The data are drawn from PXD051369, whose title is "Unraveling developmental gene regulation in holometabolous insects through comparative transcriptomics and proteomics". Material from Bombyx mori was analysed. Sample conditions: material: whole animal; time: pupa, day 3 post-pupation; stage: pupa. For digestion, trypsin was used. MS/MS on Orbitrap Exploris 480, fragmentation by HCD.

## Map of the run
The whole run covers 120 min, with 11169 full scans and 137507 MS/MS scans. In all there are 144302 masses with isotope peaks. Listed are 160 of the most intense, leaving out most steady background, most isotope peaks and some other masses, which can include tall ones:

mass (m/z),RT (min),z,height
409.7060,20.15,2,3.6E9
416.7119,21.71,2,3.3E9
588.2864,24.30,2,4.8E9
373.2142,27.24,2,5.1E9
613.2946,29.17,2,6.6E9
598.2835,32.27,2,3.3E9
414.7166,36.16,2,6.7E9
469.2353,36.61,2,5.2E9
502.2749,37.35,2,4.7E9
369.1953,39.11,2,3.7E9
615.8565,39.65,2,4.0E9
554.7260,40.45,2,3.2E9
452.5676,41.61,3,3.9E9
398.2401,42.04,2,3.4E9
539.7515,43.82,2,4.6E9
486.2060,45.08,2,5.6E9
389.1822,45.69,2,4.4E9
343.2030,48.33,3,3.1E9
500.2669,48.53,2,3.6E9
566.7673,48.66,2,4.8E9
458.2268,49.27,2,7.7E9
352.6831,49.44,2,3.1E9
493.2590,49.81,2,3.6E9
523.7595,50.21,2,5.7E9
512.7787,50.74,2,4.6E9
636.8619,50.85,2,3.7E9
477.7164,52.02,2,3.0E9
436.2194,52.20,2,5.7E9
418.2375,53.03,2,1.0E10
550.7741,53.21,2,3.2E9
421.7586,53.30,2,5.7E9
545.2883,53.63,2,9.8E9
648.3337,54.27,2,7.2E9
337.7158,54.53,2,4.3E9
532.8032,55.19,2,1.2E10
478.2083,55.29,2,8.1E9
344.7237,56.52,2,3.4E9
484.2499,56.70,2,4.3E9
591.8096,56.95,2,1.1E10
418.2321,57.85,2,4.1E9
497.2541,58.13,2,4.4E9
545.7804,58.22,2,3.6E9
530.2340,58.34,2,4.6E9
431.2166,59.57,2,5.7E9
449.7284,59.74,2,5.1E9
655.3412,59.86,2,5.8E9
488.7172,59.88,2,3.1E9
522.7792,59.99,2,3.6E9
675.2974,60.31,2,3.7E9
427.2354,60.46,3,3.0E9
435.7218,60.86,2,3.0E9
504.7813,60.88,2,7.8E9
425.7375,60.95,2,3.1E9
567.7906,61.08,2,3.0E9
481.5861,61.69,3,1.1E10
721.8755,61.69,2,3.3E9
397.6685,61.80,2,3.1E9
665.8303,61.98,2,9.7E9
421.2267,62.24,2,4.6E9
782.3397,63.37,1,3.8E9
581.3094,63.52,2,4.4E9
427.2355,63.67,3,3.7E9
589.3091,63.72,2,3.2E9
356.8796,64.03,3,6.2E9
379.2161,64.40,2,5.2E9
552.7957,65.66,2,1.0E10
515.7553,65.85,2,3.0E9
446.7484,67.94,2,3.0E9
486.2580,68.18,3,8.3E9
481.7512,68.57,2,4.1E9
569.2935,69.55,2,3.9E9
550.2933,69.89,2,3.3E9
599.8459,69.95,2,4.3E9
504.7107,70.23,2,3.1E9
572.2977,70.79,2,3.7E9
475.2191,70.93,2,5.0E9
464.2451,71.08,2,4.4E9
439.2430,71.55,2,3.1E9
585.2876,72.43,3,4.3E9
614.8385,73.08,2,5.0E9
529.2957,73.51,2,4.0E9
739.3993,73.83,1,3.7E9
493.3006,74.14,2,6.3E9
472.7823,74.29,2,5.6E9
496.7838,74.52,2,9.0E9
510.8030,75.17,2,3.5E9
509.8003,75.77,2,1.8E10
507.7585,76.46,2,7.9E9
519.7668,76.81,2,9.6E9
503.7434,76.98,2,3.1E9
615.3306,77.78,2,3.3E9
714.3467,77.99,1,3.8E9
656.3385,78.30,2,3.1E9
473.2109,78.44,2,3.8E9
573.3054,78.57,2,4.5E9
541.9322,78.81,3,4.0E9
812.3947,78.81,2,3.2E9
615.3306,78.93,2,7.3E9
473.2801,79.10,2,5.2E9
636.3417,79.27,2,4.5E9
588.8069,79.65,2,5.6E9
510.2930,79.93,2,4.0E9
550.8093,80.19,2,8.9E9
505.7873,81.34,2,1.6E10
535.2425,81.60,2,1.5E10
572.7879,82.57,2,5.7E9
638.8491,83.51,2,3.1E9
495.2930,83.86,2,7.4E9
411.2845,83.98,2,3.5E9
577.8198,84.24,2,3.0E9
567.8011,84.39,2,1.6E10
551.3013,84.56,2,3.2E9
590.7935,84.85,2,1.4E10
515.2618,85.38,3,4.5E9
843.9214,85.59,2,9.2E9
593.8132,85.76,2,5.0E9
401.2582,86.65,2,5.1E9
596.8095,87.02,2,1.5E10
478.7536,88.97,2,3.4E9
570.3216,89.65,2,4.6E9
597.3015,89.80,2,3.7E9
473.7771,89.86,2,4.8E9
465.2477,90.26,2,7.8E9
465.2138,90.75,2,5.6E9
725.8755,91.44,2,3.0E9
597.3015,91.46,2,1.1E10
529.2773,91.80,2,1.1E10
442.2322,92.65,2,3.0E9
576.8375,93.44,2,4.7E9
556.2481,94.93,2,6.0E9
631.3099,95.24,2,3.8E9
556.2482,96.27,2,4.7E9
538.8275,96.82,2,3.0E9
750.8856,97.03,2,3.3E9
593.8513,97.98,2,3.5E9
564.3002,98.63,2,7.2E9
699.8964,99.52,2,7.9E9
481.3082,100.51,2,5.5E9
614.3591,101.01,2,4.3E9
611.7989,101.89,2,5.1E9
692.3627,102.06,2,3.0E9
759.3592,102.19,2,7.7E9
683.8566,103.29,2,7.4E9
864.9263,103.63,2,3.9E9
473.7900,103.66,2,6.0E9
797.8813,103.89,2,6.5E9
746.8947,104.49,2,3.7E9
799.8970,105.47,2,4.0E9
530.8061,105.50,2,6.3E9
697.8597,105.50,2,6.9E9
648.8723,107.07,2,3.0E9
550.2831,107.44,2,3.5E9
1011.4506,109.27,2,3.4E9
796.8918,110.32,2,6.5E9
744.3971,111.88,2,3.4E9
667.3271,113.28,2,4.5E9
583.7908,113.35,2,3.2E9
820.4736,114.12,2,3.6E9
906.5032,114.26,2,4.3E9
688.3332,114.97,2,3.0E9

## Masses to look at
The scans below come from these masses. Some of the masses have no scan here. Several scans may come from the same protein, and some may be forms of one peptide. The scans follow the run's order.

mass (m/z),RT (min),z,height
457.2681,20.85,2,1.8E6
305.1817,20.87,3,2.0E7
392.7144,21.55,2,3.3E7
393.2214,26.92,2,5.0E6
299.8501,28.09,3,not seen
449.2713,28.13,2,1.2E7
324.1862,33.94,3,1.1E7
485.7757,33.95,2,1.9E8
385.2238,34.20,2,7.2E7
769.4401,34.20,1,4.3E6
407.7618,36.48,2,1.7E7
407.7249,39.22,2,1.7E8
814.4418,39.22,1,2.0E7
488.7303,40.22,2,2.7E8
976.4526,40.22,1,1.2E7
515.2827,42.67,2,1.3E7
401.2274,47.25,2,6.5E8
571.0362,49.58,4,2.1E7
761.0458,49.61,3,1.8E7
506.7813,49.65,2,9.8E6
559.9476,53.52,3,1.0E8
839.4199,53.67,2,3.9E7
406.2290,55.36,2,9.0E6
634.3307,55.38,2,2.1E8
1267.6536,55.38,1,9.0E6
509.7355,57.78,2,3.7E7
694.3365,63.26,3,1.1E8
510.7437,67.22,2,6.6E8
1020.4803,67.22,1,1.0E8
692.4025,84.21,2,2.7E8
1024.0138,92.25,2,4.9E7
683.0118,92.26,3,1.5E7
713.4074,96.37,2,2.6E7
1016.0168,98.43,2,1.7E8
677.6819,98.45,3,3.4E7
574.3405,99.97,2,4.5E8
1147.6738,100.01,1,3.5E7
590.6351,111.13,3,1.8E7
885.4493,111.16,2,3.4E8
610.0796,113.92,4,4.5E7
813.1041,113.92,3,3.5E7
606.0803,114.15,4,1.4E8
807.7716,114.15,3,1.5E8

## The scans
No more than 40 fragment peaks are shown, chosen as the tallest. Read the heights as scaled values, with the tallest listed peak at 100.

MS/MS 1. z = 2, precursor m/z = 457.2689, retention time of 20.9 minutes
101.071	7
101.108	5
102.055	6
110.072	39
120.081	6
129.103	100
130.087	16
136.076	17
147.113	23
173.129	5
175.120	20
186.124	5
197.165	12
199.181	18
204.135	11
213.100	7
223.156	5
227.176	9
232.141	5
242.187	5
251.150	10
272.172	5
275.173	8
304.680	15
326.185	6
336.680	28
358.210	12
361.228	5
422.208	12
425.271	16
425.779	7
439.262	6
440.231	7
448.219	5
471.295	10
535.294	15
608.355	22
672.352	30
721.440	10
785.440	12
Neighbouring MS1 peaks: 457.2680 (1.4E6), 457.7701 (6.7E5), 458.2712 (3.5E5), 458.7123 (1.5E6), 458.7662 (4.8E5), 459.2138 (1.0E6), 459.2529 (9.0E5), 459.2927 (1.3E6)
Peptide candidates: {"KIHIM[Oxidation]AGK": "99%"}
Matched peaks: a1 at 101.108 | imm H at 110.072 | y1-H2O at 129.103 | y1-NH3 at 130.087 | y1 at 147.113 | y2-H2O at 186.124 | y2 at 204.135 | b2 at 242.187 | y3 at 275.173 | y6-CH4SO^2 at 304.680 | y6^2 at 336.680 | y4-CH4SO at 358.210 | y4 at 422.208 | precursor-CH4SO^2 at 425.271 | y5-CH4SO at 471.295 | y5 at 535.294 | y6-CH4SO at 608.355 | y6 at 672.352 | y7-CH4SO at 721.440 | y7 at 785.440

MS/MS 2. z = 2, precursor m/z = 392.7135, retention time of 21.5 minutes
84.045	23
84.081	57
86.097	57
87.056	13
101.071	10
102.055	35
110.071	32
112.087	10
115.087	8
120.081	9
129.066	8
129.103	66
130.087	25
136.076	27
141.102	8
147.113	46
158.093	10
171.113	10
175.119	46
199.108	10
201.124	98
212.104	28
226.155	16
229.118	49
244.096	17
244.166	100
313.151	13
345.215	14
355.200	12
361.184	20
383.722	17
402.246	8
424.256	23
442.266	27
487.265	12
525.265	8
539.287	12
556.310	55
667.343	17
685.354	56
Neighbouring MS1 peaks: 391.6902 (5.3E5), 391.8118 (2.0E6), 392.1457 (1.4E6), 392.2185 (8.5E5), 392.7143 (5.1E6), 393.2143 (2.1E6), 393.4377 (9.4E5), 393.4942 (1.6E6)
Peptide candidates: {"VENPTPK": "99%"}
Matched peaks: imm E-H2O at 84.045 | imm K-NH3 at 84.081 | imm N at 87.056 | imm E at 102.055 | y1-H2O at 129.103 | y1-NH3 at 130.087 | y1 at 147.113 | PT-CO internal at 171.113 | PT internal at 199.108 | a2 at 201.124 | NP internal at 212.104 | y2-H2O at 226.155 | b2 at 229.118 | y2 at 244.166 | NPT internal at 313.151 | y3 at 345.215 | y4-H2O at 424.256 | y4 at 442.266 | y5-NH3 at 539.287 | y5 at 556.310 | y6-H2O at 667.343 | y6 at 685.354

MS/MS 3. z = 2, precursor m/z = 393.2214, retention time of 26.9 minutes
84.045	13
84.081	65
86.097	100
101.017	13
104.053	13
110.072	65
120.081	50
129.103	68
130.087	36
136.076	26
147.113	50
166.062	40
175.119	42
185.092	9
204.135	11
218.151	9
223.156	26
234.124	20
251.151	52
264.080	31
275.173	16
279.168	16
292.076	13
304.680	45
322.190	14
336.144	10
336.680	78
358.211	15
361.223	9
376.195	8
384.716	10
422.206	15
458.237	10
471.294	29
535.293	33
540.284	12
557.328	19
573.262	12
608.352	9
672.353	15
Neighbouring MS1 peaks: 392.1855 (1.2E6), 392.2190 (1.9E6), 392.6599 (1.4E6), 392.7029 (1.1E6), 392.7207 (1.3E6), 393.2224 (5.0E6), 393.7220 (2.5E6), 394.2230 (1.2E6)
Relative to scan 1, this peptide measures about 128.09 Da lighter. Shared peaks include scan 1's y1, y2, y3, y4, y5, y6 and y6^2.
Peptide candidates: {"IHIM[Oxidation]AGK": "99%"}
Matched peaks: imm K-NH3 at 84.081 | imm L/I at 86.097 | imm M at 104.053 | imm H at 110.072 | y1-H2O at 129.103 | y1-NH3 at 130.087 | y1 at 147.113 | y2 at 204.135 | a2 at 223.156 | b2 at 251.151 | y3 at 275.173 | y6-CH4SO^2 at 304.680 | y6^2 at 336.680 | y4-CH4SO at 358.211 | precursor-CH4SO^2 at 361.223 | y4 at 422.206 | y5-CH4SO at 471.294 | y5 at 535.293 | y6-CH4SO at 608.352 | y6 at 672.353

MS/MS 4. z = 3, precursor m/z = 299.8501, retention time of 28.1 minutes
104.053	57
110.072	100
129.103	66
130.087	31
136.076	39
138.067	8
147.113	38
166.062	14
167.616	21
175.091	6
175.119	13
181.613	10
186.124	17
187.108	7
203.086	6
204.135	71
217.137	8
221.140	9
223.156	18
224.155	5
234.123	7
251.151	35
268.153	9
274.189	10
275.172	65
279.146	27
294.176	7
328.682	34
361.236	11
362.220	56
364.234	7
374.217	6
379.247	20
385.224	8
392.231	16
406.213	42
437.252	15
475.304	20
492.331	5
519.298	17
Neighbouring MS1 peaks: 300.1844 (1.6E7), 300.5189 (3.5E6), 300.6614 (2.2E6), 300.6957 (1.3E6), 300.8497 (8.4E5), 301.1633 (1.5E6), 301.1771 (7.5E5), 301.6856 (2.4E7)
Relative to scan 1, this peptide measures about 15.99 Da lighter. Recurring here: scan 1's y1, y2 and y3. Shifted by that mass, divided by the ion's charge: scan 1's y4 to 406.213, y5 to 519.298, y6^2 to 328.682.
Peptide candidates: {"KIHIMAGK": "99%"}
Matched peaks: imm M at 104.053 | imm H at 110.072 | y1-H2O at 129.103 | y1-NH3 at 130.087 | y1 at 147.113 | MA-CO internal at 175.091 | b3-NH3^2 at 181.613 | y2-H2O at 186.124 | y2-NH3 at 187.108 | MA internal at 203.086 | y2 at 204.135 | IH-CO internal at 223.156 | IH internal at 251.151 | y3 at 275.172 | precursor-NH3^3 at 294.176 | y6^2 at 328.682 | b3-H2O at 361.236 | b3-NH3 at 362.220 | IHI internal at 364.234 | b3 at 379.247 | y7^2 at 385.224 | y4 at 406.213 | b4-NH3 at 475.304 | b4 at 492.331 | y5 at 519.298

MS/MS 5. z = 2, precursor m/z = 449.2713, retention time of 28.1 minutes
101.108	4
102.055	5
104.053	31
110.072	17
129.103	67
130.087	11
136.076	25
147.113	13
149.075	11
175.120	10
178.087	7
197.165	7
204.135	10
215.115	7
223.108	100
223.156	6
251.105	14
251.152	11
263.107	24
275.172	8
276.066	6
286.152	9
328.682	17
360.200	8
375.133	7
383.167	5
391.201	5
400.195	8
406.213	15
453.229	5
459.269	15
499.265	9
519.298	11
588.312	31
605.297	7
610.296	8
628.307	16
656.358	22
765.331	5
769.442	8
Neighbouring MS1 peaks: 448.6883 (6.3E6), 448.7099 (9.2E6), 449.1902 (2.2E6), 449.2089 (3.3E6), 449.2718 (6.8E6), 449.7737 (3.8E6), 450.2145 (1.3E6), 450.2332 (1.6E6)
The same neutral mass as scan 4, at another charge and at about the same time. The peaks in common include that scan's y1, y2, y3, y4, y5 and y6^2.
Peptide candidates: {"KIHIMAGK": "99%"}
Matched peaks: a1 at 101.108 | imm M at 104.053 | imm H at 110.072 | y1-H2O at 129.103 | y1-NH3 at 130.087 | y1 at 147.113 | y2 at 204.135 | y3 at 275.172 | y6^2 at 328.682 | y4 at 406.213 | HIMA internal at 453.229 | y5 at 519.298 | y6 at 656.358 | y7 at 769.442

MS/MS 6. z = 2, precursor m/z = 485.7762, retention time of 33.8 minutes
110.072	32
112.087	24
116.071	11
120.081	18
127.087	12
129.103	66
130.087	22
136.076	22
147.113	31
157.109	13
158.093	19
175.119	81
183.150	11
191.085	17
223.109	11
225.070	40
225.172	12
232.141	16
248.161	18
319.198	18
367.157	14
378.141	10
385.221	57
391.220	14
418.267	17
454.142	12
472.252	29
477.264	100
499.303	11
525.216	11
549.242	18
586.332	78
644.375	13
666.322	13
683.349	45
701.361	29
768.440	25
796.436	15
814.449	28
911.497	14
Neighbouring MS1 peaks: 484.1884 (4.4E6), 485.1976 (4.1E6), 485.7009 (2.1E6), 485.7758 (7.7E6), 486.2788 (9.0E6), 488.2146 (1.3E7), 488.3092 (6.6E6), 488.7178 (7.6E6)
Peptide candidates: {"RIDSPNLR": "99%"}
Matched peaks: imm R-NH3 at 112.087 | y1-H2O at 157.109 | y1-NH3 at 158.093 | y1 at 175.119 | b3 at 385.221 | b4 at 472.252 | precursor-NH3^2 at 477.264 | y4 at 499.303 | y5 at 586.332 | b6-NH3 at 666.322 | b6 at 683.349 | y6 at 701.361 | a7 at 768.440 | b7 at 796.436 | y7 at 814.449

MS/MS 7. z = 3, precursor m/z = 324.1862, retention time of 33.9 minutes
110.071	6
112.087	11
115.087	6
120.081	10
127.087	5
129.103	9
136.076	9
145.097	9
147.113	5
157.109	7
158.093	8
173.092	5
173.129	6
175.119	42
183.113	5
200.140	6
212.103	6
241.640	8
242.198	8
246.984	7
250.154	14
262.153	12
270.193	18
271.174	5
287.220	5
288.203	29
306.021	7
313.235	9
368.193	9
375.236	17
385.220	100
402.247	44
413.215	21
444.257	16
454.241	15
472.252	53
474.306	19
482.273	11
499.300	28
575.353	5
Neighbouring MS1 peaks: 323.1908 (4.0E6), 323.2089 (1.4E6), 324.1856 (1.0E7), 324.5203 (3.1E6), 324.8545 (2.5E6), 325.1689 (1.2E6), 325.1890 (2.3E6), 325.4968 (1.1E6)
Same neutral mass as scan 6, at another charge and at about the same time. The peaks in common include that scan's b3, b4, y1 and y4.
Peptide candidates: {"RIDSPNLR": "99%"}
Matched peaks: imm R-NH3 at 112.087 | b2-NH3^2 at 127.087 | y1-H2O at 157.109 | y1-NH3 at 158.093 | y1 at 175.119 | PN internal at 212.103 | y4-NH3^2 at 241.640 | a2 at 242.198 | y4^2 at 250.154 | b2 at 270.193 | y2-NH3 at 271.174 | y2 at 288.203 | b3-NH3 at 368.193 | b3 at 385.220 | y3 at 402.247 | a4 at 444.257 | b4-H2O at 454.241 | b4 at 472.252 | y4-NH3 at 482.273 | y4 at 499.300

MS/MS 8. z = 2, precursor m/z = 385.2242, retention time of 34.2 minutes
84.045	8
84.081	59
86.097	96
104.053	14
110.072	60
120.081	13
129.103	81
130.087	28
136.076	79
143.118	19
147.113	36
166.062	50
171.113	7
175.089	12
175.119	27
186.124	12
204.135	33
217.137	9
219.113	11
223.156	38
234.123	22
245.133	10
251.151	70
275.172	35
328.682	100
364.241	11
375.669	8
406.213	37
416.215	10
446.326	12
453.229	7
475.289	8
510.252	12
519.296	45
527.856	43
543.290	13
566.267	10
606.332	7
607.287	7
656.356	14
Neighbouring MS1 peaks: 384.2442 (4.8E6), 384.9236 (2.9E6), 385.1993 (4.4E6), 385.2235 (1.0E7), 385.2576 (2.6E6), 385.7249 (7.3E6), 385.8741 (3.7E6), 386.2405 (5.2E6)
Relative to scan 3, this peptide measures about 15.99 Da lighter. The peaks in common include that scan's b2, y1, y2 and y3. Shifted by that mass, divided by the ion's charge: that scan's y4 to 406.213, y5 to 519.296, y6 to 656.356, y6^2 to 328.682.
Peptide candidates: {"IHIMAGK": "99%"}
Matched peaks: imm K-NH3 at 84.081 | imm L/I at 86.097 | imm M at 104.053 | imm H at 110.072 | y1-H2O at 129.103 | y1-NH3 at 130.087 | y1 at 147.113 | y2-H2O at 186.124 | y2 at 204.135 | IM-CO internal at 217.137 | a2 at 223.156 | IM internal at 245.133 | b2 at 251.151 | y3 at 275.172 | y6^2 at 328.682 | y4 at 406.213 | HIMA internal at 453.229 | y5 at 519.296 | y6 at 656.356

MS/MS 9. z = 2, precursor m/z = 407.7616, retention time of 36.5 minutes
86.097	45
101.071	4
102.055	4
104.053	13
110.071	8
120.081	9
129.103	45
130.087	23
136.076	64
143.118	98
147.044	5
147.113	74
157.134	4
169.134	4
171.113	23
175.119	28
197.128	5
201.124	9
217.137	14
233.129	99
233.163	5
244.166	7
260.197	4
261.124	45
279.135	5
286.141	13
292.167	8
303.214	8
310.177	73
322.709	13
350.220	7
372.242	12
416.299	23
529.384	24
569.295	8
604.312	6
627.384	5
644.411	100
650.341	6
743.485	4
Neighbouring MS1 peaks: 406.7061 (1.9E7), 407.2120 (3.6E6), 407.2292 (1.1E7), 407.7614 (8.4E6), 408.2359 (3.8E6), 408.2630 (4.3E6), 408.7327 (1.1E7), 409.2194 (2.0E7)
Peptide candidates: {"AVDIIKR": "90%", "AVVERIK": "10%"}
Matched peaks (top candidate): imm L/I at 86.097 | a2 at 143.118 | b2 at 171.113 | y1 at 175.119 | b3 at 286.141 | y2 at 303.214 | y5^2 at 322.709 | y6^2 at 372.242 | y3 at 416.299 | y4 at 529.384 | y5-NH3 at 627.384 | y5 at 644.411 | y6 at 743.485

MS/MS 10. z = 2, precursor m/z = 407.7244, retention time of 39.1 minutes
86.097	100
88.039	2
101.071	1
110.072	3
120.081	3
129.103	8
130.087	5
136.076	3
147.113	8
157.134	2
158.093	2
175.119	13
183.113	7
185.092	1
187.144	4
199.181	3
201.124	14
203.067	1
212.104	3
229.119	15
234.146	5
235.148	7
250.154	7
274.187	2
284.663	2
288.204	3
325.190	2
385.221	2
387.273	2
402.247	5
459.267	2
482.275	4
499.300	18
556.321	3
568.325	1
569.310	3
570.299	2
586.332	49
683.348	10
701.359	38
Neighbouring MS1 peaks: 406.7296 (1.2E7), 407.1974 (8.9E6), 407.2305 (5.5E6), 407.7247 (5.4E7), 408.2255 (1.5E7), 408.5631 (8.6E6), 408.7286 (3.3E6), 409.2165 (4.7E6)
Compared with scan 7, this peptide measures about 156.10 Da lighter. Recurring here: that scan's y1, y2, y3, y4 and y4^2. Moved by the same mass: that scan's b3 to 229.119 (b2 here).
Peptide candidates: {"IDSPNLR": "99%"}
Matched peaks: imm L/I at 86.097 | imm D at 88.039 | y1-NH3 at 158.093 | y1 at 175.119 | SP internal at 185.092 | a2 at 201.124 | DS internal at 203.067 | PN internal at 212.104 | b2 at 229.119 | y4^2 at 250.154 | y5-H2O^2 at 284.663 | y2 at 288.204 | PNL internal at 325.190 | y3-NH3 at 385.221 | y3 at 402.247 | y4-NH3 at 482.275 | y4 at 499.300 | y5-H2O at 568.325 | y5-NH3 at 569.310 | y5 at 586.332 | y6-H2O at 683.348 | y6 at 701.359

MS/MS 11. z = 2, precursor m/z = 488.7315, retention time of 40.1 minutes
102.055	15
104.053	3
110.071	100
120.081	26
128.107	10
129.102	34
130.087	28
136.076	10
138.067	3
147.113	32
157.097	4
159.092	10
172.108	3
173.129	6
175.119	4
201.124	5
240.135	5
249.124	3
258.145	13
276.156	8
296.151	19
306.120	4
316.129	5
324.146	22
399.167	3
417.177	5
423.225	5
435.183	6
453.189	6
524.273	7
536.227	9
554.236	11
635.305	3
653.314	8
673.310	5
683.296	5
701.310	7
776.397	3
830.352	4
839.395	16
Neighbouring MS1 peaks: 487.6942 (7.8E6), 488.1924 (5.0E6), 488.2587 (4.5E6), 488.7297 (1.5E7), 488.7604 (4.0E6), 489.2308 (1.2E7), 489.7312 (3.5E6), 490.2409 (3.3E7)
Peptide candidates: {"HWETFEK": "99%"}
Matched peaks: imm E at 102.055 | imm H at 110.071 | imm F at 120.081 | y1-H2O at 129.102 | y1-NH3 at 130.087 | y1 at 147.113 | imm W at 159.092 | TF internal at 249.124 | y2-H2O at 258.145 | y2 at 276.156 | a2 at 296.151 | WE internal at 316.129 | b2 at 324.146 | WET-H2O internal at 399.167 | WET internal at 417.177 | y3 at 423.225 | b3-H2O at 435.183 | b3 at 453.189 | y4 at 524.273 | b4-H2O at 536.227 | b4 at 554.236 | y5-H2O at 635.305 | y5 at 653.314 | a5 at 673.310 | b5-H2O at 683.296 | b5 at 701.310 | b6 at 830.352 | y6 at 839.395

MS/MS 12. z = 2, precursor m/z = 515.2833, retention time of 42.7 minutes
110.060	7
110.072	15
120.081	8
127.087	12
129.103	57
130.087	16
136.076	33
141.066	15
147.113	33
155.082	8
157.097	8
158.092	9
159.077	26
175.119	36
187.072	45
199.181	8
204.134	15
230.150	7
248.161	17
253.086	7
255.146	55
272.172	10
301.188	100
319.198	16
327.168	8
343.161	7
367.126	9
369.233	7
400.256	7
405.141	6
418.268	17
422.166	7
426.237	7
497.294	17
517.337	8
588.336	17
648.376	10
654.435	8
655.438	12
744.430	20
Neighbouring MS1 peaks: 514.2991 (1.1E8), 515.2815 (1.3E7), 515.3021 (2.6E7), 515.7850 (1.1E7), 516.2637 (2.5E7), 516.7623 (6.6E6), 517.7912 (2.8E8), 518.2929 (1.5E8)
Peptide candidates: {"GEVGVTSVPGK": "99%"}
Matched peaks: y1-H2O at 129.103 | y1-NH3 at 130.087 | y1 at 147.113 | a2 at 159.077 | b2 at 187.072 | y2 at 204.134 | y3 at 301.188 | b4 at 343.161 | y4 at 400.256 | y6 at 588.336 | y8 at 744.430

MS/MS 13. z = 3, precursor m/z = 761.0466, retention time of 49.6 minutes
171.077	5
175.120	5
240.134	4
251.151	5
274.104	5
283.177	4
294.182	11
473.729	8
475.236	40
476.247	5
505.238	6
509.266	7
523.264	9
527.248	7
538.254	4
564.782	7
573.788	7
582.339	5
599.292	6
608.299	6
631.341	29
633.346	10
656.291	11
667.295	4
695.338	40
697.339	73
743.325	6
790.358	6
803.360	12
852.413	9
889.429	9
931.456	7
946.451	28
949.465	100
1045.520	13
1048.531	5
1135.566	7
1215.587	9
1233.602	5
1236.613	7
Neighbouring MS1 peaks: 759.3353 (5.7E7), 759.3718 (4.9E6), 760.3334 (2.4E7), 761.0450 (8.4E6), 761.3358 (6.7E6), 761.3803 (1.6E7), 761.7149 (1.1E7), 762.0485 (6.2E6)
Peptide candidates: {"TGDTTKGEVGVTSVPGKEDEFK": "99%"}
Matched peaks: b3 at 274.104 | PGK internal at 283.177 | y2 at 294.182 | b10^2 at 473.729 | y8^2 at 475.236 | b11^2 at 523.264 | PGKED internal at 527.248 | y4 at 538.254 | b12-H2O^2 at 564.782 | b12^2 at 573.788 | b13-H2O^2 at 608.299 | PGKEDE internal at 656.291 | y5 at 667.295 | b8 at 790.358 | y7 at 852.413 | b9 at 889.429 | y8-H2O at 931.456 | b10 at 946.451 | y8 at 949.465 | b11 at 1045.520 | y9 at 1048.531 | y10 at 1135.566 | b13-H2O at 1215.587 | b13 at 1233.602 | y11 at 1236.613

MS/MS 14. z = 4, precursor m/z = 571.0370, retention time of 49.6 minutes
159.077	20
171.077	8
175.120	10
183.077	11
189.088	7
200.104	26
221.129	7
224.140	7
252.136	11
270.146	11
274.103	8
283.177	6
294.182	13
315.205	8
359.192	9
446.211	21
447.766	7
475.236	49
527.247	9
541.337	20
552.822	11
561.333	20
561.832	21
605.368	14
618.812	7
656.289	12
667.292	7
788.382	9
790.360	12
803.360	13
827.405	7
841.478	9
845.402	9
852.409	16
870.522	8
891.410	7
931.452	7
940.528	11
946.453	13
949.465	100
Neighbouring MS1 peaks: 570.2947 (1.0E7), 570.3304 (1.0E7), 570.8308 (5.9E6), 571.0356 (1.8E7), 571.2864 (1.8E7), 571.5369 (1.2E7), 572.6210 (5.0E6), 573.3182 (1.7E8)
The same neutral mass as scan 13, at another charge and at about the same time. Shared peaks include scan 13's b3, b8, b10, y2, y5, y7, y8 and y8^2.
Peptide candidates: {"TGDTTKGEVGVTSVPGKEDEFK": "90%"}
Matched peaks: b2 at 159.077 | TS-H2O internal at 171.077 | TS internal at 189.088 | b3 at 274.103 | PGK internal at 283.177 | y2 at 294.182 | y8^2 at 475.236 | PGKED internal at 527.247 | y11^2 at 618.812 | PGKEDE internal at 656.289 | y5 at 667.292 | b8 at 790.360 | y7 at 852.409 | y8-H2O at 931.452 | b10 at 946.453 | y8 at 949.465

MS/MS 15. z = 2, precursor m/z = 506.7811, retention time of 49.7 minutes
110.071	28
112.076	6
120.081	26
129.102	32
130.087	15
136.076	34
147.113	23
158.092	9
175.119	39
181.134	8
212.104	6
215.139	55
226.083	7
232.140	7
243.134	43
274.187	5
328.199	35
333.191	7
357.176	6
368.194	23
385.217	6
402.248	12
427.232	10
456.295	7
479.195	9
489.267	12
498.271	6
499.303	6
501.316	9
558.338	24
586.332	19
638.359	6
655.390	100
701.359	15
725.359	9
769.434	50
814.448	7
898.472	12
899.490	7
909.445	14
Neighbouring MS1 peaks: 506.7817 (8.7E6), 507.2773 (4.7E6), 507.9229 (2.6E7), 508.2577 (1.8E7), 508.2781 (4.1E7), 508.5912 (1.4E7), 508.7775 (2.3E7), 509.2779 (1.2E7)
Against scan 6, this peptide measures about 42.01 Da heavier. Recurring here: that scan's y1, y4, y5, y6 and y7. Moved by the same mass: that scan's b3 to 427.232, b6 to 725.359.
Peptide candidates: {"[Acetyl]-RIDSPNLR": "85%", "another sequence or form": "15%"}
Matched peaks: y1-NH3 at 158.092 | y1 at 175.119 | y3-NH3 at 385.217 | y3 at 402.248 | b3 at 427.232 | precursor-NH3^2 at 498.271 | y4 at 499.303 | y5 at 586.332 | y6 at 701.359 | b6 at 725.359 | y7 at 814.448

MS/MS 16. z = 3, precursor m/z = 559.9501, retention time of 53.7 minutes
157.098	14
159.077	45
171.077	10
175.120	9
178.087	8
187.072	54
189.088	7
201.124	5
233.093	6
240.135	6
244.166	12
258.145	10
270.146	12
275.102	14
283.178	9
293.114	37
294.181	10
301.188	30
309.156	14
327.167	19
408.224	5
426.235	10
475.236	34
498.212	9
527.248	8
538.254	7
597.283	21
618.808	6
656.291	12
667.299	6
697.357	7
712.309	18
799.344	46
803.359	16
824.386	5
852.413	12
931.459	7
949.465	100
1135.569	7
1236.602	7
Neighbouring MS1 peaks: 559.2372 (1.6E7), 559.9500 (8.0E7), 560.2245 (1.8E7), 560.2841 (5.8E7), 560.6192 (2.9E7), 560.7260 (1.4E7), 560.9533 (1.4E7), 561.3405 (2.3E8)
Compared with scan 13, this peptide measures about 603.29 Da lighter. The peaks in common include scan 13's y2, y4, y5, y7, y8, y8^2, y10 and y11. Moved by the same mass: that scan's b8 to 187.072 (b2 here).
Peptide candidates: {"GEVGVTSVPGKEDEFK": "99%"}
Matched peaks: VG internal at 157.098 | a2 at 159.077 | TS-H2O internal at 171.077 | b2 at 187.072 | TS internal at 189.088 | VT internal at 201.124 | a3 at 258.145 | PGK internal at 283.178 | y2 at 294.181 | y8^2 at 475.236 | PGKED internal at 527.248 | y4 at 538.254 | y11^2 at 618.808 | PGKEDE internal at 656.291 | y5 at 667.299 | y7 at 852.413 | y8-H2O at 931.459 | y8 at 949.465 | y10 at 1135.569 | y11 at 1236.602

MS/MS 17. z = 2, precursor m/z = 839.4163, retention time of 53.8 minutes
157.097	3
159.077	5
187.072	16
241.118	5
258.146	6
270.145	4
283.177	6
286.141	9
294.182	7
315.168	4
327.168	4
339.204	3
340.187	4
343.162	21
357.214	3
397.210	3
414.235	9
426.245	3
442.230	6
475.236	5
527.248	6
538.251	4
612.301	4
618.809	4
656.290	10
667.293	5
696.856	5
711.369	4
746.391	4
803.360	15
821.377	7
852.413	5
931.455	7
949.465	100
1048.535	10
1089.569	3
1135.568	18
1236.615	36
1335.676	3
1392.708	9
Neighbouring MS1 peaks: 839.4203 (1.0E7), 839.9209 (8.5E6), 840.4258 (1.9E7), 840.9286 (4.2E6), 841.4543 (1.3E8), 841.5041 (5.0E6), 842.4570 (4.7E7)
Same neutral mass as scan 16, in a different charge state and at about the same time. The peaks in common include scan 16's y4, y5, y7, y8, y8^2, y10, y11 and y11^2.
Peptide candidates: {"GEVGVTSVPGKEDEFK": "90%"}
Matched peaks: VG internal at 157.097 | a2 at 159.077 | b2 at 187.072 | a3 at 258.146 | PGK internal at 283.177 | b3 at 286.141 | y2 at 294.182 | a4 at 315.168 | b4 at 343.162 | VGVT internal at 357.214 | a5 at 414.235 | b5 at 442.230 | y8^2 at 475.236 | PGKED internal at 527.248 | y4 at 538.251 | b7-H2O at 612.301 | y11^2 at 618.809 | PGKEDE internal at 656.290 | y5 at 667.293 | y13^2 at 696.856 | b8-H2O at 711.369 | y14^2 at 746.391 | y7 at 852.413 | y8-H2O at 931.455 | y8 at 949.465 | y9 at 1048.535 | y10 at 1135.568 | y11 at 1236.615 | y12 at 1335.676 | y13 at 1392.708

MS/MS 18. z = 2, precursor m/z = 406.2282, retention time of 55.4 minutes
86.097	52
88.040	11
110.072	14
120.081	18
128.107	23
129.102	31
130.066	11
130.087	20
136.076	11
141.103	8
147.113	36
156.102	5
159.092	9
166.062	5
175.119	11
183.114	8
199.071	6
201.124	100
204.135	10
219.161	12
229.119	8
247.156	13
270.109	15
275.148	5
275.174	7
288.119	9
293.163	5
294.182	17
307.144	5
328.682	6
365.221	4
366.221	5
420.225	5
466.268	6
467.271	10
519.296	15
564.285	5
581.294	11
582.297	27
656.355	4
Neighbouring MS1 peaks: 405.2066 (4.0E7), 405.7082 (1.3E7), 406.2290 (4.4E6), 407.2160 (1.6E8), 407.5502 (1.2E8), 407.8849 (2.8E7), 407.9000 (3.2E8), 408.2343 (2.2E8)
Relative to scan 8, this peptide measures about 42.01 Da heavier. The peaks in common include that scan's y1, y2, y3, y5, y6 and y6^2. Moved by the same mass: scan 8's b2 to 293.163.
Peptide candidates: {"[Acetyl]-IHIMAGK": "90%"}
Matched peaks: imm L/I at 86.097 | imm H at 110.072 | a1 at 128.107 | y1-H2O at 129.102 | y1-NH3 at 130.087 | y1 at 147.113 | b1 at 156.102 | y2 at 204.135 | b2-H2O at 275.148 | y3 at 275.174 | b2 at 293.163 | y6^2 at 328.682 | y5 at 519.296 | y6 at 656.355

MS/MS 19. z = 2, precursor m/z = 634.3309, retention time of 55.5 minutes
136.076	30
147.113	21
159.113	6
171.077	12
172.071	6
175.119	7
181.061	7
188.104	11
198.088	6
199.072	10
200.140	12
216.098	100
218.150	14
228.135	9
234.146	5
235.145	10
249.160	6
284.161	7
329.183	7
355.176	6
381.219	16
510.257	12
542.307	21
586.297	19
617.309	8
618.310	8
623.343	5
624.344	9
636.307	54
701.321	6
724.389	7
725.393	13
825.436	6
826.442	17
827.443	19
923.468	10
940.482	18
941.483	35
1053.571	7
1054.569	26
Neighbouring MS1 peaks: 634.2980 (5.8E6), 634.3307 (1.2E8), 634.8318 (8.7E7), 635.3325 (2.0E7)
Peptide candidates: {"TNLNTTIEYAK": "99%"}
Matched peaks: imm Y at 136.076 | y1 at 147.113 | a2 at 188.104 | b2-H2O at 198.088 | b2-NH3 at 199.072 | y2-H2O at 200.140 | b2 at 216.098 | y2 at 218.150 | NL internal at 228.135 | b3 at 329.183 | y4 at 510.257 | y5 at 623.343 | y6 at 724.389 | y7 at 825.436

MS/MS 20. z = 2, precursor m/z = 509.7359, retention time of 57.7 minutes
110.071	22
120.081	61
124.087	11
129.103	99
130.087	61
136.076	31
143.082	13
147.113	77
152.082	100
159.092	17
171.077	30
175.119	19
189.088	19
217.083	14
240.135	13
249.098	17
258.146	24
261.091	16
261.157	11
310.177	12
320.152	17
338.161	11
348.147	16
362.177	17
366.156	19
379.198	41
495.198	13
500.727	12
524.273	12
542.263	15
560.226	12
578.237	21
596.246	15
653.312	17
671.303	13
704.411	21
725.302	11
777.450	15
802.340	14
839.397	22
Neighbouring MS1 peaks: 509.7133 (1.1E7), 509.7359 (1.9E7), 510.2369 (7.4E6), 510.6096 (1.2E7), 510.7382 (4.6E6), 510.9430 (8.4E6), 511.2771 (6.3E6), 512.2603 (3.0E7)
Relative to scan 11, the neutral mass is about 42.01 Da heavier. The peaks in common include scan 11's y1, y4, y5 and y6. Shifted by that mass: scan 11's b2 to 366.156, b3 to 495.198, b4 to 596.246.
Peptide candidates: {"[Acetyl]-HWETFEK": "90%"}
Matched peaks: imm H at 110.071 | imm F at 120.081 | y1-H2O at 129.103 | y1-NH3 at 130.087 | y1 at 147.113 | a1 at 152.082 | imm W at 159.092 | y2-H2O at 258.146 | a2 at 338.161 | b2-H2O at 348.147 | b2 at 366.156 | b3 at 495.198 | precursor-H2O^2 at 500.727 | y4 at 524.273 | b4-H2O at 578.237 | b4 at 596.246 | y5 at 653.312 | b5-H2O at 725.302 | y6 at 839.397

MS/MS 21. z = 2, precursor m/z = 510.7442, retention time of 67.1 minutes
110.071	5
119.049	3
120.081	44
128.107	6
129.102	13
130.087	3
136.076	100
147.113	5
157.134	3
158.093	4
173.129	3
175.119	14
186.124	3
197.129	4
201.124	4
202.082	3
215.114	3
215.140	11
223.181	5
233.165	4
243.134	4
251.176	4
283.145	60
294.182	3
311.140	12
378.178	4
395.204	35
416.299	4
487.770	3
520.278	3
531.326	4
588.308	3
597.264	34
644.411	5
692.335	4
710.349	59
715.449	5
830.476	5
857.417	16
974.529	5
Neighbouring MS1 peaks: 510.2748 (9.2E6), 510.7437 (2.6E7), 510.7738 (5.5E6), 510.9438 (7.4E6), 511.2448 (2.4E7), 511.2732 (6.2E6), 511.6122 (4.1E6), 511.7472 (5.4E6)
Peptide candidates: {"YFLSDYGR": "99%"}
Matched peaks: imm F at 120.081 | imm Y at 136.076 | y1-NH3 at 158.093 | LS-CO internal at 173.129 | y1 at 175.119 | LS internal at 201.124 | y2-NH3 at 215.114 | a2 at 283.145 | b2 at 311.140 | y3-NH3 at 378.178 | y3 at 395.204 | y5 at 597.264 | y6-H2O at 692.335 | y6 at 710.349 | y7 at 857.417
Apparently also in the isolation window: ELISNGSDALDKIR (3+, m/z 510.94): b2 at 243.134 | y3 at 416.299 | y4 at 531.326 | y5 at 644.411 | y6 at 715.449 | y7 at 830.476 | y9 at 974.529

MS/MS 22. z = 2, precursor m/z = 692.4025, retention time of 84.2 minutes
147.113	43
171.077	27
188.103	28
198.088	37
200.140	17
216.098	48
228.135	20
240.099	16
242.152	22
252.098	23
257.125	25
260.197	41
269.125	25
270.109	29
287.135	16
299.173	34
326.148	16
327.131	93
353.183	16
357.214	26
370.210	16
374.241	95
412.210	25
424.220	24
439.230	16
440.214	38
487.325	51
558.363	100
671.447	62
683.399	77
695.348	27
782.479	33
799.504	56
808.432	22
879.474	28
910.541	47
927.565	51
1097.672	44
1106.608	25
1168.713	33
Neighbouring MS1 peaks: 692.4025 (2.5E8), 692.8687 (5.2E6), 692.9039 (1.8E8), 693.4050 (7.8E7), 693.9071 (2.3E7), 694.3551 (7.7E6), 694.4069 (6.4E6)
Peptide candidates: {"QSAGLQQIAINLK": "99%"}
Matched peaks: y1 at 147.113 | a2 at 188.103 | b2-H2O at 198.088 | IN-CO internal at 200.140 | b2 at 216.098 | IN internal at 228.135 | LQ internal at 242.152 | QQ internal at 257.125 | y2 at 260.197 | b3-H2O at 269.125 | b3-NH3 at 270.109 | b3 at 287.135 | GLQ internal at 299.173 | b4-H2O at 326.148 | b4-NH3 at 327.131 | y3-NH3 at 357.214 | LQQ internal at 370.210 | y3 at 374.241 | b5-H2O at 439.230 | b5-NH3 at 440.214 | y4 at 487.325 | y5 at 558.363 | y6 at 671.447 | precursor-H2O^2 at 683.399 | b7-H2O at 695.348 | y7-NH3 at 782.479 | y7 at 799.504 | b8-H2O at 808.432 | b9-H2O at 879.474 | y8-NH3 at 910.541 | y8 at 927.565 | y10 at 1097.672 | b11-H2O at 1106.608 | y11 at 1168.713

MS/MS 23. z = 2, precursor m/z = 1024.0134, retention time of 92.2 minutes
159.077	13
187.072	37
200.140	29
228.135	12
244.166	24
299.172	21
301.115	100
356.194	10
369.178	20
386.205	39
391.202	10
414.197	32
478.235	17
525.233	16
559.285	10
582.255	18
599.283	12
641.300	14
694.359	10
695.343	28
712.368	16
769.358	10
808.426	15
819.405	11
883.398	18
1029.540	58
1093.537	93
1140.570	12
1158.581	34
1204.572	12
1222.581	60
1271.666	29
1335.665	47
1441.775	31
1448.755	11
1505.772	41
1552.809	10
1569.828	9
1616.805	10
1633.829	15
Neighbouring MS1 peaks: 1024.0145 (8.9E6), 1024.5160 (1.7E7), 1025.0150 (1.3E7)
Peptide candidates: {"GENIQGLIEPINQYSM[Oxidation]PK": "99%"}
Matched peaks: a2 at 159.077 | b2 at 187.072 | NI-CO internal at 200.140 | NI internal at 228.135 | y2 at 244.166 | IQG internal at 299.172 | b3 at 301.115 | NIQ internal at 356.194 | a4 at 386.205 | y3 at 391.202 | b4 at 414.197 | y4 at 478.235 | b5-NH3 at 525.233 | b6-NH3 at 582.255 | b6 at 599.283 | y5 at 641.300 | b7-H2O at 694.359 | b7-NH3 at 695.343 | b7 at 712.368 | y6 at 769.358 | b8-NH3 at 808.426 | y7-CH4SO at 819.405 | y7 at 883.398 | y9-CH4SO at 1029.540 | y9 at 1093.537 | y10-CH4SO at 1158.581 | y10-H2O at 1204.572 | y10 at 1222.581 | y11-CH4SO at 1271.666 | y11 at 1335.665 | y13-CH4SO at 1441.775 | y12 at 1448.755 | y13 at 1505.772 | y14-CH4SO at 1569.828 | y14-NH3 at 1616.805 | y14 at 1633.829

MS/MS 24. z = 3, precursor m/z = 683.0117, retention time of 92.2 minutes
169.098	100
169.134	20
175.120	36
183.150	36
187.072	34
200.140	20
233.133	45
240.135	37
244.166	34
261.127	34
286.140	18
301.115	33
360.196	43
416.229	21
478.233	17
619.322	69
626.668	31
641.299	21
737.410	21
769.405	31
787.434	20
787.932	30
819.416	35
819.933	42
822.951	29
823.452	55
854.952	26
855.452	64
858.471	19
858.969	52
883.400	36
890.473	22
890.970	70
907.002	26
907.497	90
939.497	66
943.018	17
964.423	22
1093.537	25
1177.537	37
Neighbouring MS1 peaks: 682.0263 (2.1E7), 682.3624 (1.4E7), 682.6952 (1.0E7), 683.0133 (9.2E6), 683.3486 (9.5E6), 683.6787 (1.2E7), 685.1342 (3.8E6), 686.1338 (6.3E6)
Same neutral mass as scan 23, at another charge and at about the same time. The peaks in common include scan 23's b2, b3, y2, y4, y5, y7 and y9.
Peptide candidates: {"GENIQGLIEPINQYSM[Oxidation]PK": "90%"}
Matched peaks: b2 at 187.072 | y2 at 244.166 | b3 at 301.115 | y4 at 478.233 | y5 at 641.299 | y7 at 883.400 | y9 at 1093.537

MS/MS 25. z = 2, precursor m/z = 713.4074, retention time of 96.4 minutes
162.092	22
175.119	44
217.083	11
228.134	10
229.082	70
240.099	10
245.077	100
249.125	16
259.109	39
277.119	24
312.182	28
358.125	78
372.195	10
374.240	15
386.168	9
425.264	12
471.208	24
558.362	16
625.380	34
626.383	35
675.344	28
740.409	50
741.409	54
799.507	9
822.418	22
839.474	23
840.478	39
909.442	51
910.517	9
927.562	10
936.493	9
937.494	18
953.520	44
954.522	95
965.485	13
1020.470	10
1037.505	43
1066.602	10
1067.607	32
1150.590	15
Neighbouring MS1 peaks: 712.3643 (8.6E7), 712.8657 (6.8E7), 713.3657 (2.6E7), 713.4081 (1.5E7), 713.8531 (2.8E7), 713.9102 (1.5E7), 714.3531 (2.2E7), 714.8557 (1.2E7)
Peptide candidates: {"[Acetyl]-QSAGLQQIAINLK": "40%", "another sequence or form": "60%"}
Matched peaks: b2-H2O at 240.099 | y3 at 374.240 | b4 at 386.168 | y5 at 558.362 | y7 at 799.507 | y8 at 927.562

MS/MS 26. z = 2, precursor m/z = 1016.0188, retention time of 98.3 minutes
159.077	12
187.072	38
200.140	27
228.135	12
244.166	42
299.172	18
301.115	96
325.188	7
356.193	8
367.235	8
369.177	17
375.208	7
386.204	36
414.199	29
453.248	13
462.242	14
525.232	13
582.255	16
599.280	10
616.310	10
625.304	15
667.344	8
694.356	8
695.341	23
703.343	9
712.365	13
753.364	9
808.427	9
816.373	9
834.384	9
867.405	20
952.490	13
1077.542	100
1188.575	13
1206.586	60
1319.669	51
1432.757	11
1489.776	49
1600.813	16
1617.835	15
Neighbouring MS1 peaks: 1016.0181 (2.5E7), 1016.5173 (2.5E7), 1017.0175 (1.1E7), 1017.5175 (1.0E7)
Relative to scan 23, the neutral mass is about 15.99 Da lighter. The peaks in common include that scan's b2, b3, b4, b6, b7 and y2. Shifted by that mass: scan 23's y3 to 375.208, y4 to 462.242, y5 to 625.304, y6 to 753.364, y7 to 867.405.
Peptide candidates: {"GENIQGLIEPINQYSMPK": "99%"}
Matched peaks: a2 at 159.077 | b2 at 187.072 | NI-CO internal at 200.140 | NI internal at 228.135 | y2 at 244.166 | IQG internal at 299.172 | b3 at 301.115 | PIN internal at 325.188 | NIQ internal at 356.193 | y3 at 375.208 | a4 at 386.204 | b4 at 414.199 | PINQ internal at 453.248 | y4 at 462.242 | b5-NH3 at 525.232 | b6-NH3 at 582.255 | b6 at 599.280 | PINQY internal at 616.310 | y5 at 625.304 | b7-H2O at 694.356 | b7-NH3 at 695.341 | PINQYS internal at 703.343 | b7 at 712.365 | y6 at 753.364 | b8-NH3 at 808.427 | y7 at 867.405 | y9 at 1077.542 | y10-H2O at 1188.575 | y10 at 1206.586 | y11 at 1319.669 | y12 at 1432.757 | y13 at 1489.776 | y14-NH3 at 1600.813 | y14 at 1617.835

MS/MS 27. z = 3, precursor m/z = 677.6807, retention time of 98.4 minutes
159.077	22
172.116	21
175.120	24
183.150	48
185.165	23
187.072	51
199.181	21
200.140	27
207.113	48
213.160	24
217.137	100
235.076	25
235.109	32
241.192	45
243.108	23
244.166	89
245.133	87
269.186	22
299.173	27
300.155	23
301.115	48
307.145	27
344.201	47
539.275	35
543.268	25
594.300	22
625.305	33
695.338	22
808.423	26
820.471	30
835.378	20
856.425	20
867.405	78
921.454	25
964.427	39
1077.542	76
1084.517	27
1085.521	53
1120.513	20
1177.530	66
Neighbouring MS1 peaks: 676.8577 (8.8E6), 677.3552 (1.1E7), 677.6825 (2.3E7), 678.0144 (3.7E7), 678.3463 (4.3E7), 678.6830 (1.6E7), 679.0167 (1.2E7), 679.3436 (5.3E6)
The same neutral mass as scan 26, at another charge and at about the same time. Recurring here: scan 26's b2, b3, y2, y5, y7 and y9.
Peptide candidates: {"GENIQGLIEPINQYSMPK": "90%"}
Matched peaks: a2 at 159.077 | b2 at 187.072 | y2 at 244.166 | IQG internal at 299.173 | b3 at 301.115 | y9^2 at 539.275 | y5 at 625.305 | b7-NH3 at 695.338 | b8-NH3 at 808.423 | y7 at 867.405 | y9 at 1077.542
Apparently also in the isolation window: MLVLLGEVGGVEEYHVC[Carbamidomethyl]K (3+, m/z 678.02): b2 at 245.133 | y2 at 307.145 | b3 at 344.201 | y4 at 543.268 | y6 at 835.378 | y7 at 964.427 | y9 at 1120.513 | y10 at 1177.530

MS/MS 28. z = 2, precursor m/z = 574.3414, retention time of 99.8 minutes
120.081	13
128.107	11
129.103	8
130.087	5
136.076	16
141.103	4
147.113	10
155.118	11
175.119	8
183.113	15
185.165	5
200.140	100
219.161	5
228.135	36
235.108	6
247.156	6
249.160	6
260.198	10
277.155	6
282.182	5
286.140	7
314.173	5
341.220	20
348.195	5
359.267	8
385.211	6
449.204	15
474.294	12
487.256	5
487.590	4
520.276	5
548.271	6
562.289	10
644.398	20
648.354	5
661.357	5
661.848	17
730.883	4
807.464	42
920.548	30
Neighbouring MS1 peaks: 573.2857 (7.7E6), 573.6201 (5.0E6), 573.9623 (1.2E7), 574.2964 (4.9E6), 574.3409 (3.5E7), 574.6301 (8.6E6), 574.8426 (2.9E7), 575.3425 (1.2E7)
Peptide candidates: {"NLLYAVDVLK": "99%"}
Matched peaks: y1-H2O at 129.103 | y1-NH3 at 130.087 | imm Y at 136.076 | y1 at 147.113 | a2 at 200.140 | b2 at 228.135 | YA internal at 235.108 | LY-CO internal at 249.160 | y2 at 260.198 | LY internal at 277.155 | AVD internal at 286.140 | VDV internal at 314.173 | b3 at 341.220 | LYA internal at 348.195 | y3 at 359.267 | AVDV internal at 385.211 | YAVD internal at 449.204 | y4 at 474.294 | b4-NH3 at 487.256 | y6 at 644.398 | y7 at 807.464 | y8 at 920.548

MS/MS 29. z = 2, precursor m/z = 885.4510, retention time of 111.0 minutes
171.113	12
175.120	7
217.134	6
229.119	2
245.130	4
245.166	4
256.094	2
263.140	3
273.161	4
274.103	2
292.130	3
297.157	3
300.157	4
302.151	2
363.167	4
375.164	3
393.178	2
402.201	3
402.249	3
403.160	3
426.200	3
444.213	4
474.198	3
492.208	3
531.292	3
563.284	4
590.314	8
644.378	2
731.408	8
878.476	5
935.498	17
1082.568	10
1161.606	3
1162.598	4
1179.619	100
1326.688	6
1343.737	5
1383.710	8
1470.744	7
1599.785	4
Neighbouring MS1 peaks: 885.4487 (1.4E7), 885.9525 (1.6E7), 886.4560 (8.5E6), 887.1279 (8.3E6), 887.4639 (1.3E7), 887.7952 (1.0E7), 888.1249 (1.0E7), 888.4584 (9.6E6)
Peptide candidates: {"AVESGFPFGFSLEQVR": "99%"}
Matched peaks: b2 at 171.113 | y1 at 175.120 | FP-CO internal at 217.134 | VE internal at 229.119 | FP internal at 245.130 | ESG-H2O internal at 256.094 | ESG internal at 274.103 | SGF internal at 292.130 | b3 at 300.157 | GFP internal at 302.151 | y3 at 402.249 | b5-H2O at 426.200 | b5 at 444.213 | y4 at 531.292 | y10^2 at 590.314 | y5 at 644.378 | y6 at 731.408 | y7 at 878.476 | y8 at 935.498 | y9 at 1082.568 | y10-H2O at 1161.606 | y10-NH3 at 1162.598 | y10 at 1179.619 | y11 at 1326.688 | y12 at 1383.710 | y13 at 1470.744 | y14 at 1599.785

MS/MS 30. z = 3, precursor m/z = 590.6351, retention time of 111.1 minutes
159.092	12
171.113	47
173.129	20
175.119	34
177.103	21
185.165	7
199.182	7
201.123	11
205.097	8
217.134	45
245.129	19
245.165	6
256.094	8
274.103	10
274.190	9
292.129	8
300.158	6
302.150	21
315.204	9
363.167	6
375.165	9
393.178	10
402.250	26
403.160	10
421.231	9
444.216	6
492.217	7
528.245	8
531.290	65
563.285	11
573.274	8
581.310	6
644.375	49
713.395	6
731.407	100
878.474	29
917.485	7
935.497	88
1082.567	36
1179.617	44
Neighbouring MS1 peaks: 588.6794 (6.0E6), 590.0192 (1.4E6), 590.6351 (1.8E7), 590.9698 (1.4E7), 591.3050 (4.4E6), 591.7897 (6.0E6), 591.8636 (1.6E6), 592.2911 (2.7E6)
Same neutral mass as scan 29, in a different charge state and at about the same time. Shared peaks include that scan's y3, y4, y5, y6, y7, y8, y9 and y10.
Peptide candidates: {"AVESGFPFGFSLEQVR": "99%"}
Matched peaks: b2 at 171.113 | SL-CO internal at 173.129 | y1 at 175.119 | GF-CO internal at 177.103 | SL internal at 201.123 | GF internal at 205.097 | FP-CO internal at 217.134 | FP internal at 245.129 | ESG-H2O internal at 256.094 | ESG internal at 274.103 | y2 at 274.190 | SGF internal at 292.129 | b3 at 300.158 | GFP internal at 302.150 | y3 at 402.250 | y4 at 531.290 | b6-H2O at 573.274 | y10-H2O^2 at 581.310 | y5 at 644.375 | y6-H2O at 713.395 | y6 at 731.407 | y7 at 878.474 | y8-H2O at 917.485 | y8 at 935.497 | y9 at 1082.567 | y10 at 1179.617

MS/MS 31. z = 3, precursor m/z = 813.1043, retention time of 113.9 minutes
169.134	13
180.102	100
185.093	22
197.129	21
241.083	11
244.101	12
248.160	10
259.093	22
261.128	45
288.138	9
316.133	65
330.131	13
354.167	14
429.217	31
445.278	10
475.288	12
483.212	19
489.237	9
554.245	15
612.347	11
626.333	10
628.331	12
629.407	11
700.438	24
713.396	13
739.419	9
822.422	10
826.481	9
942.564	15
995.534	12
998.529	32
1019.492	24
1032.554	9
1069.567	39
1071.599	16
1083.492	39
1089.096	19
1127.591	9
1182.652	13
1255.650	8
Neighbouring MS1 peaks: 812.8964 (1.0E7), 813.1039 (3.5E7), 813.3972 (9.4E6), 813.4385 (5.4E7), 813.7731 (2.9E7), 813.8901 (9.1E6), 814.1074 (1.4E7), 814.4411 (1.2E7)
Peptide candidates: {"LM[Oxidation]LDIFHLQQIAGDITHNITK": "99%"}
Matched peaks: b2-CH4SO at 197.129 | y2 at 248.160 | b2 at 261.128 | y4 at 475.288 | b4 at 489.237 | y5 at 612.347 | b10^2 at 628.331 | y6 at 713.396 | y7 at 826.481 | y9 at 998.529 | y18^2 at 1032.554 | y10 at 1069.567 | y19^2 at 1089.096 | b9 at 1127.591 | y11 at 1182.652 | b10 at 1255.650

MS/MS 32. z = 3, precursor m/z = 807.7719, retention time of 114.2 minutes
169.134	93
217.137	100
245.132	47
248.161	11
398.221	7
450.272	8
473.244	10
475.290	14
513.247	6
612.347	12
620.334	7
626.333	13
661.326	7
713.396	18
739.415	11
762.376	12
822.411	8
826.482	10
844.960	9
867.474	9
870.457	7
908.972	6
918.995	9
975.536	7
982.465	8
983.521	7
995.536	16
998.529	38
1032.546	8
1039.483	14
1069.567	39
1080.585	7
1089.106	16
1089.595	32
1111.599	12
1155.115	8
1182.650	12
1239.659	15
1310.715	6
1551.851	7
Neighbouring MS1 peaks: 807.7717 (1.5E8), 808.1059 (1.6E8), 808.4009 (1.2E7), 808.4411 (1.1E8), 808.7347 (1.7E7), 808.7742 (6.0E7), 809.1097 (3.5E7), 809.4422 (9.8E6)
Relative to scan 31, the neutral mass is about 16.00 Da lighter. The peaks in common include scan 31's y4, y5, y6, y7, y9, y10, y11 and y18^2. Moved by the same mass, divided by the ion's charge: scan 31's b2 to 245.132, b4 to 473.244, b9 to 1111.599, b10 to 1239.659, b10^2 to 620.334.
Peptide candidates: {"LMLDIFHLQQIAGDITHNITK": "99%"}
Matched peaks: a2 at 217.137 | b2 at 245.132 | y2 at 248.161 | IFH internal at 398.221 | b4 at 473.244 | y4 at 475.290 | DIFH internal at 513.247 | y5 at 612.347 | b10^2 at 620.334 | y6 at 713.396 | y7 at 826.482 | y15^2 at 844.960 | b7 at 870.457 | y9 at 998.529 | y18^2 at 1032.546 | y10 at 1069.567 | y19-NH3^2 at 1080.585 | b9 at 1111.599 | y11 at 1182.650 | b10 at 1239.659 | y12 at 1310.715 | y14 at 1551.851

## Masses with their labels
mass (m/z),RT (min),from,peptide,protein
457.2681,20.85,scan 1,KIHIM[Oxidation]AGK,hyi
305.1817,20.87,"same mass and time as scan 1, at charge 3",KIHIM[Oxidation]AGK,hyi
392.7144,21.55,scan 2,VENPTPK,hyi
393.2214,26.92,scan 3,IHIM[Oxidation]AGK,hyi
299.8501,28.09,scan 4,KIHIMAGK,hyi
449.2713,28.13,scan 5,KIHIMAGK,hyi
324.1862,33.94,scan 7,RIDSPNLR,hyi
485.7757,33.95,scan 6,RIDSPNLR,hyi
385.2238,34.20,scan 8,IHIMAGK,hyi
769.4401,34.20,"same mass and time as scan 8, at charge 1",IHIMAGK,hyi
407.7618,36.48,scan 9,AVDIIKR,hyi
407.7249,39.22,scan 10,IDSPNLR,hyi
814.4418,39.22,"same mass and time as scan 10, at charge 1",IDSPNLR,hyi
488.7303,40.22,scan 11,HWETFEK,hyi
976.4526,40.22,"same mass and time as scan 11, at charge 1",HWETFEK,hyi
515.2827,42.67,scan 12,GEVGVTSVPGK,hyi
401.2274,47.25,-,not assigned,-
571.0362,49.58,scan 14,TGDTTKGEVGVTSVPGKEDEFK,hyi
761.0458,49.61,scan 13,TGDTTKGEVGVTSVPGKEDEFK,hyi
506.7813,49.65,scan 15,[Acetyl]-RIDSPNLR,hyi
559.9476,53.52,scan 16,GEVGVTSVPGKEDEFK,hyi
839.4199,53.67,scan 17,GEVGVTSVPGKEDEFK,hyi
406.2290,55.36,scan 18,[Acetyl]-IHIMAGK,hyi
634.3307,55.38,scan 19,TNLNTTIEYAK,hyi
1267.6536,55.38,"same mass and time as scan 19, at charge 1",TNLNTTIEYAK,hyi
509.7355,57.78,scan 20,[Acetyl]-HWETFEK,hyi
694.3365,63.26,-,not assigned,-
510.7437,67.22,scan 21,YFLSDYGR,hyi
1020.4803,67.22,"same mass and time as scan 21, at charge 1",YFLSDYGR,hyi
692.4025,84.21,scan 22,QSAGLQQIAINLK,hyi
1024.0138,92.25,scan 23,GENIQGLIEPINQYSM[Oxidation]PK,hyi
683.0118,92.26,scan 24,GENIQGLIEPINQYSM[Oxidation]PK,hyi
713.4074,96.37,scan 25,[Acetyl]-QSAGLQQIAINLK (only a guess),"hyi, if the peptide is right"
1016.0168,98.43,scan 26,GENIQGLIEPINQYSMPK,hyi
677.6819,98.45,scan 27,GENIQGLIEPINQYSMPK,hyi
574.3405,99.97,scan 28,NLLYAVDVLK,hyi
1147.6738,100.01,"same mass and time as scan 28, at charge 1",NLLYAVDVLK,hyi
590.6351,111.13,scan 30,AVESGFPFGFSLEQVR,hyi
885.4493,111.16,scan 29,AVESGFPFGFSLEQVR,hyi
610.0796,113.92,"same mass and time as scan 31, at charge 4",LM[Oxidation]LDIFHLQQIAGDITHNITK,hyi
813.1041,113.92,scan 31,LM[Oxidation]LDIFHLQQIAGDITHNITK,hyi
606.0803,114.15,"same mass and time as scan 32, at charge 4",LMLDIFHLQQIAGDITHNITK,hyi
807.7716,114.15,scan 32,LMLDIFHLQQIAGDITHNITK,hyi

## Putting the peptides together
- Scans 1, 2, 3, 4, 5, 6, 7, 8, 9, 10, 11, 12, 13, 14, 15, 16, 17, 18, 19, 20, 21, 22, 23, 24, 26, 27, 28, 29, 30, 31 and 32: 17 peptides of Putative hydroxypyruvate isomerase (hyi, B0FPE7). These scans cover residues 31-46, 50-95 and 101-193 of its 260 residues. Scan 25 may belong here too.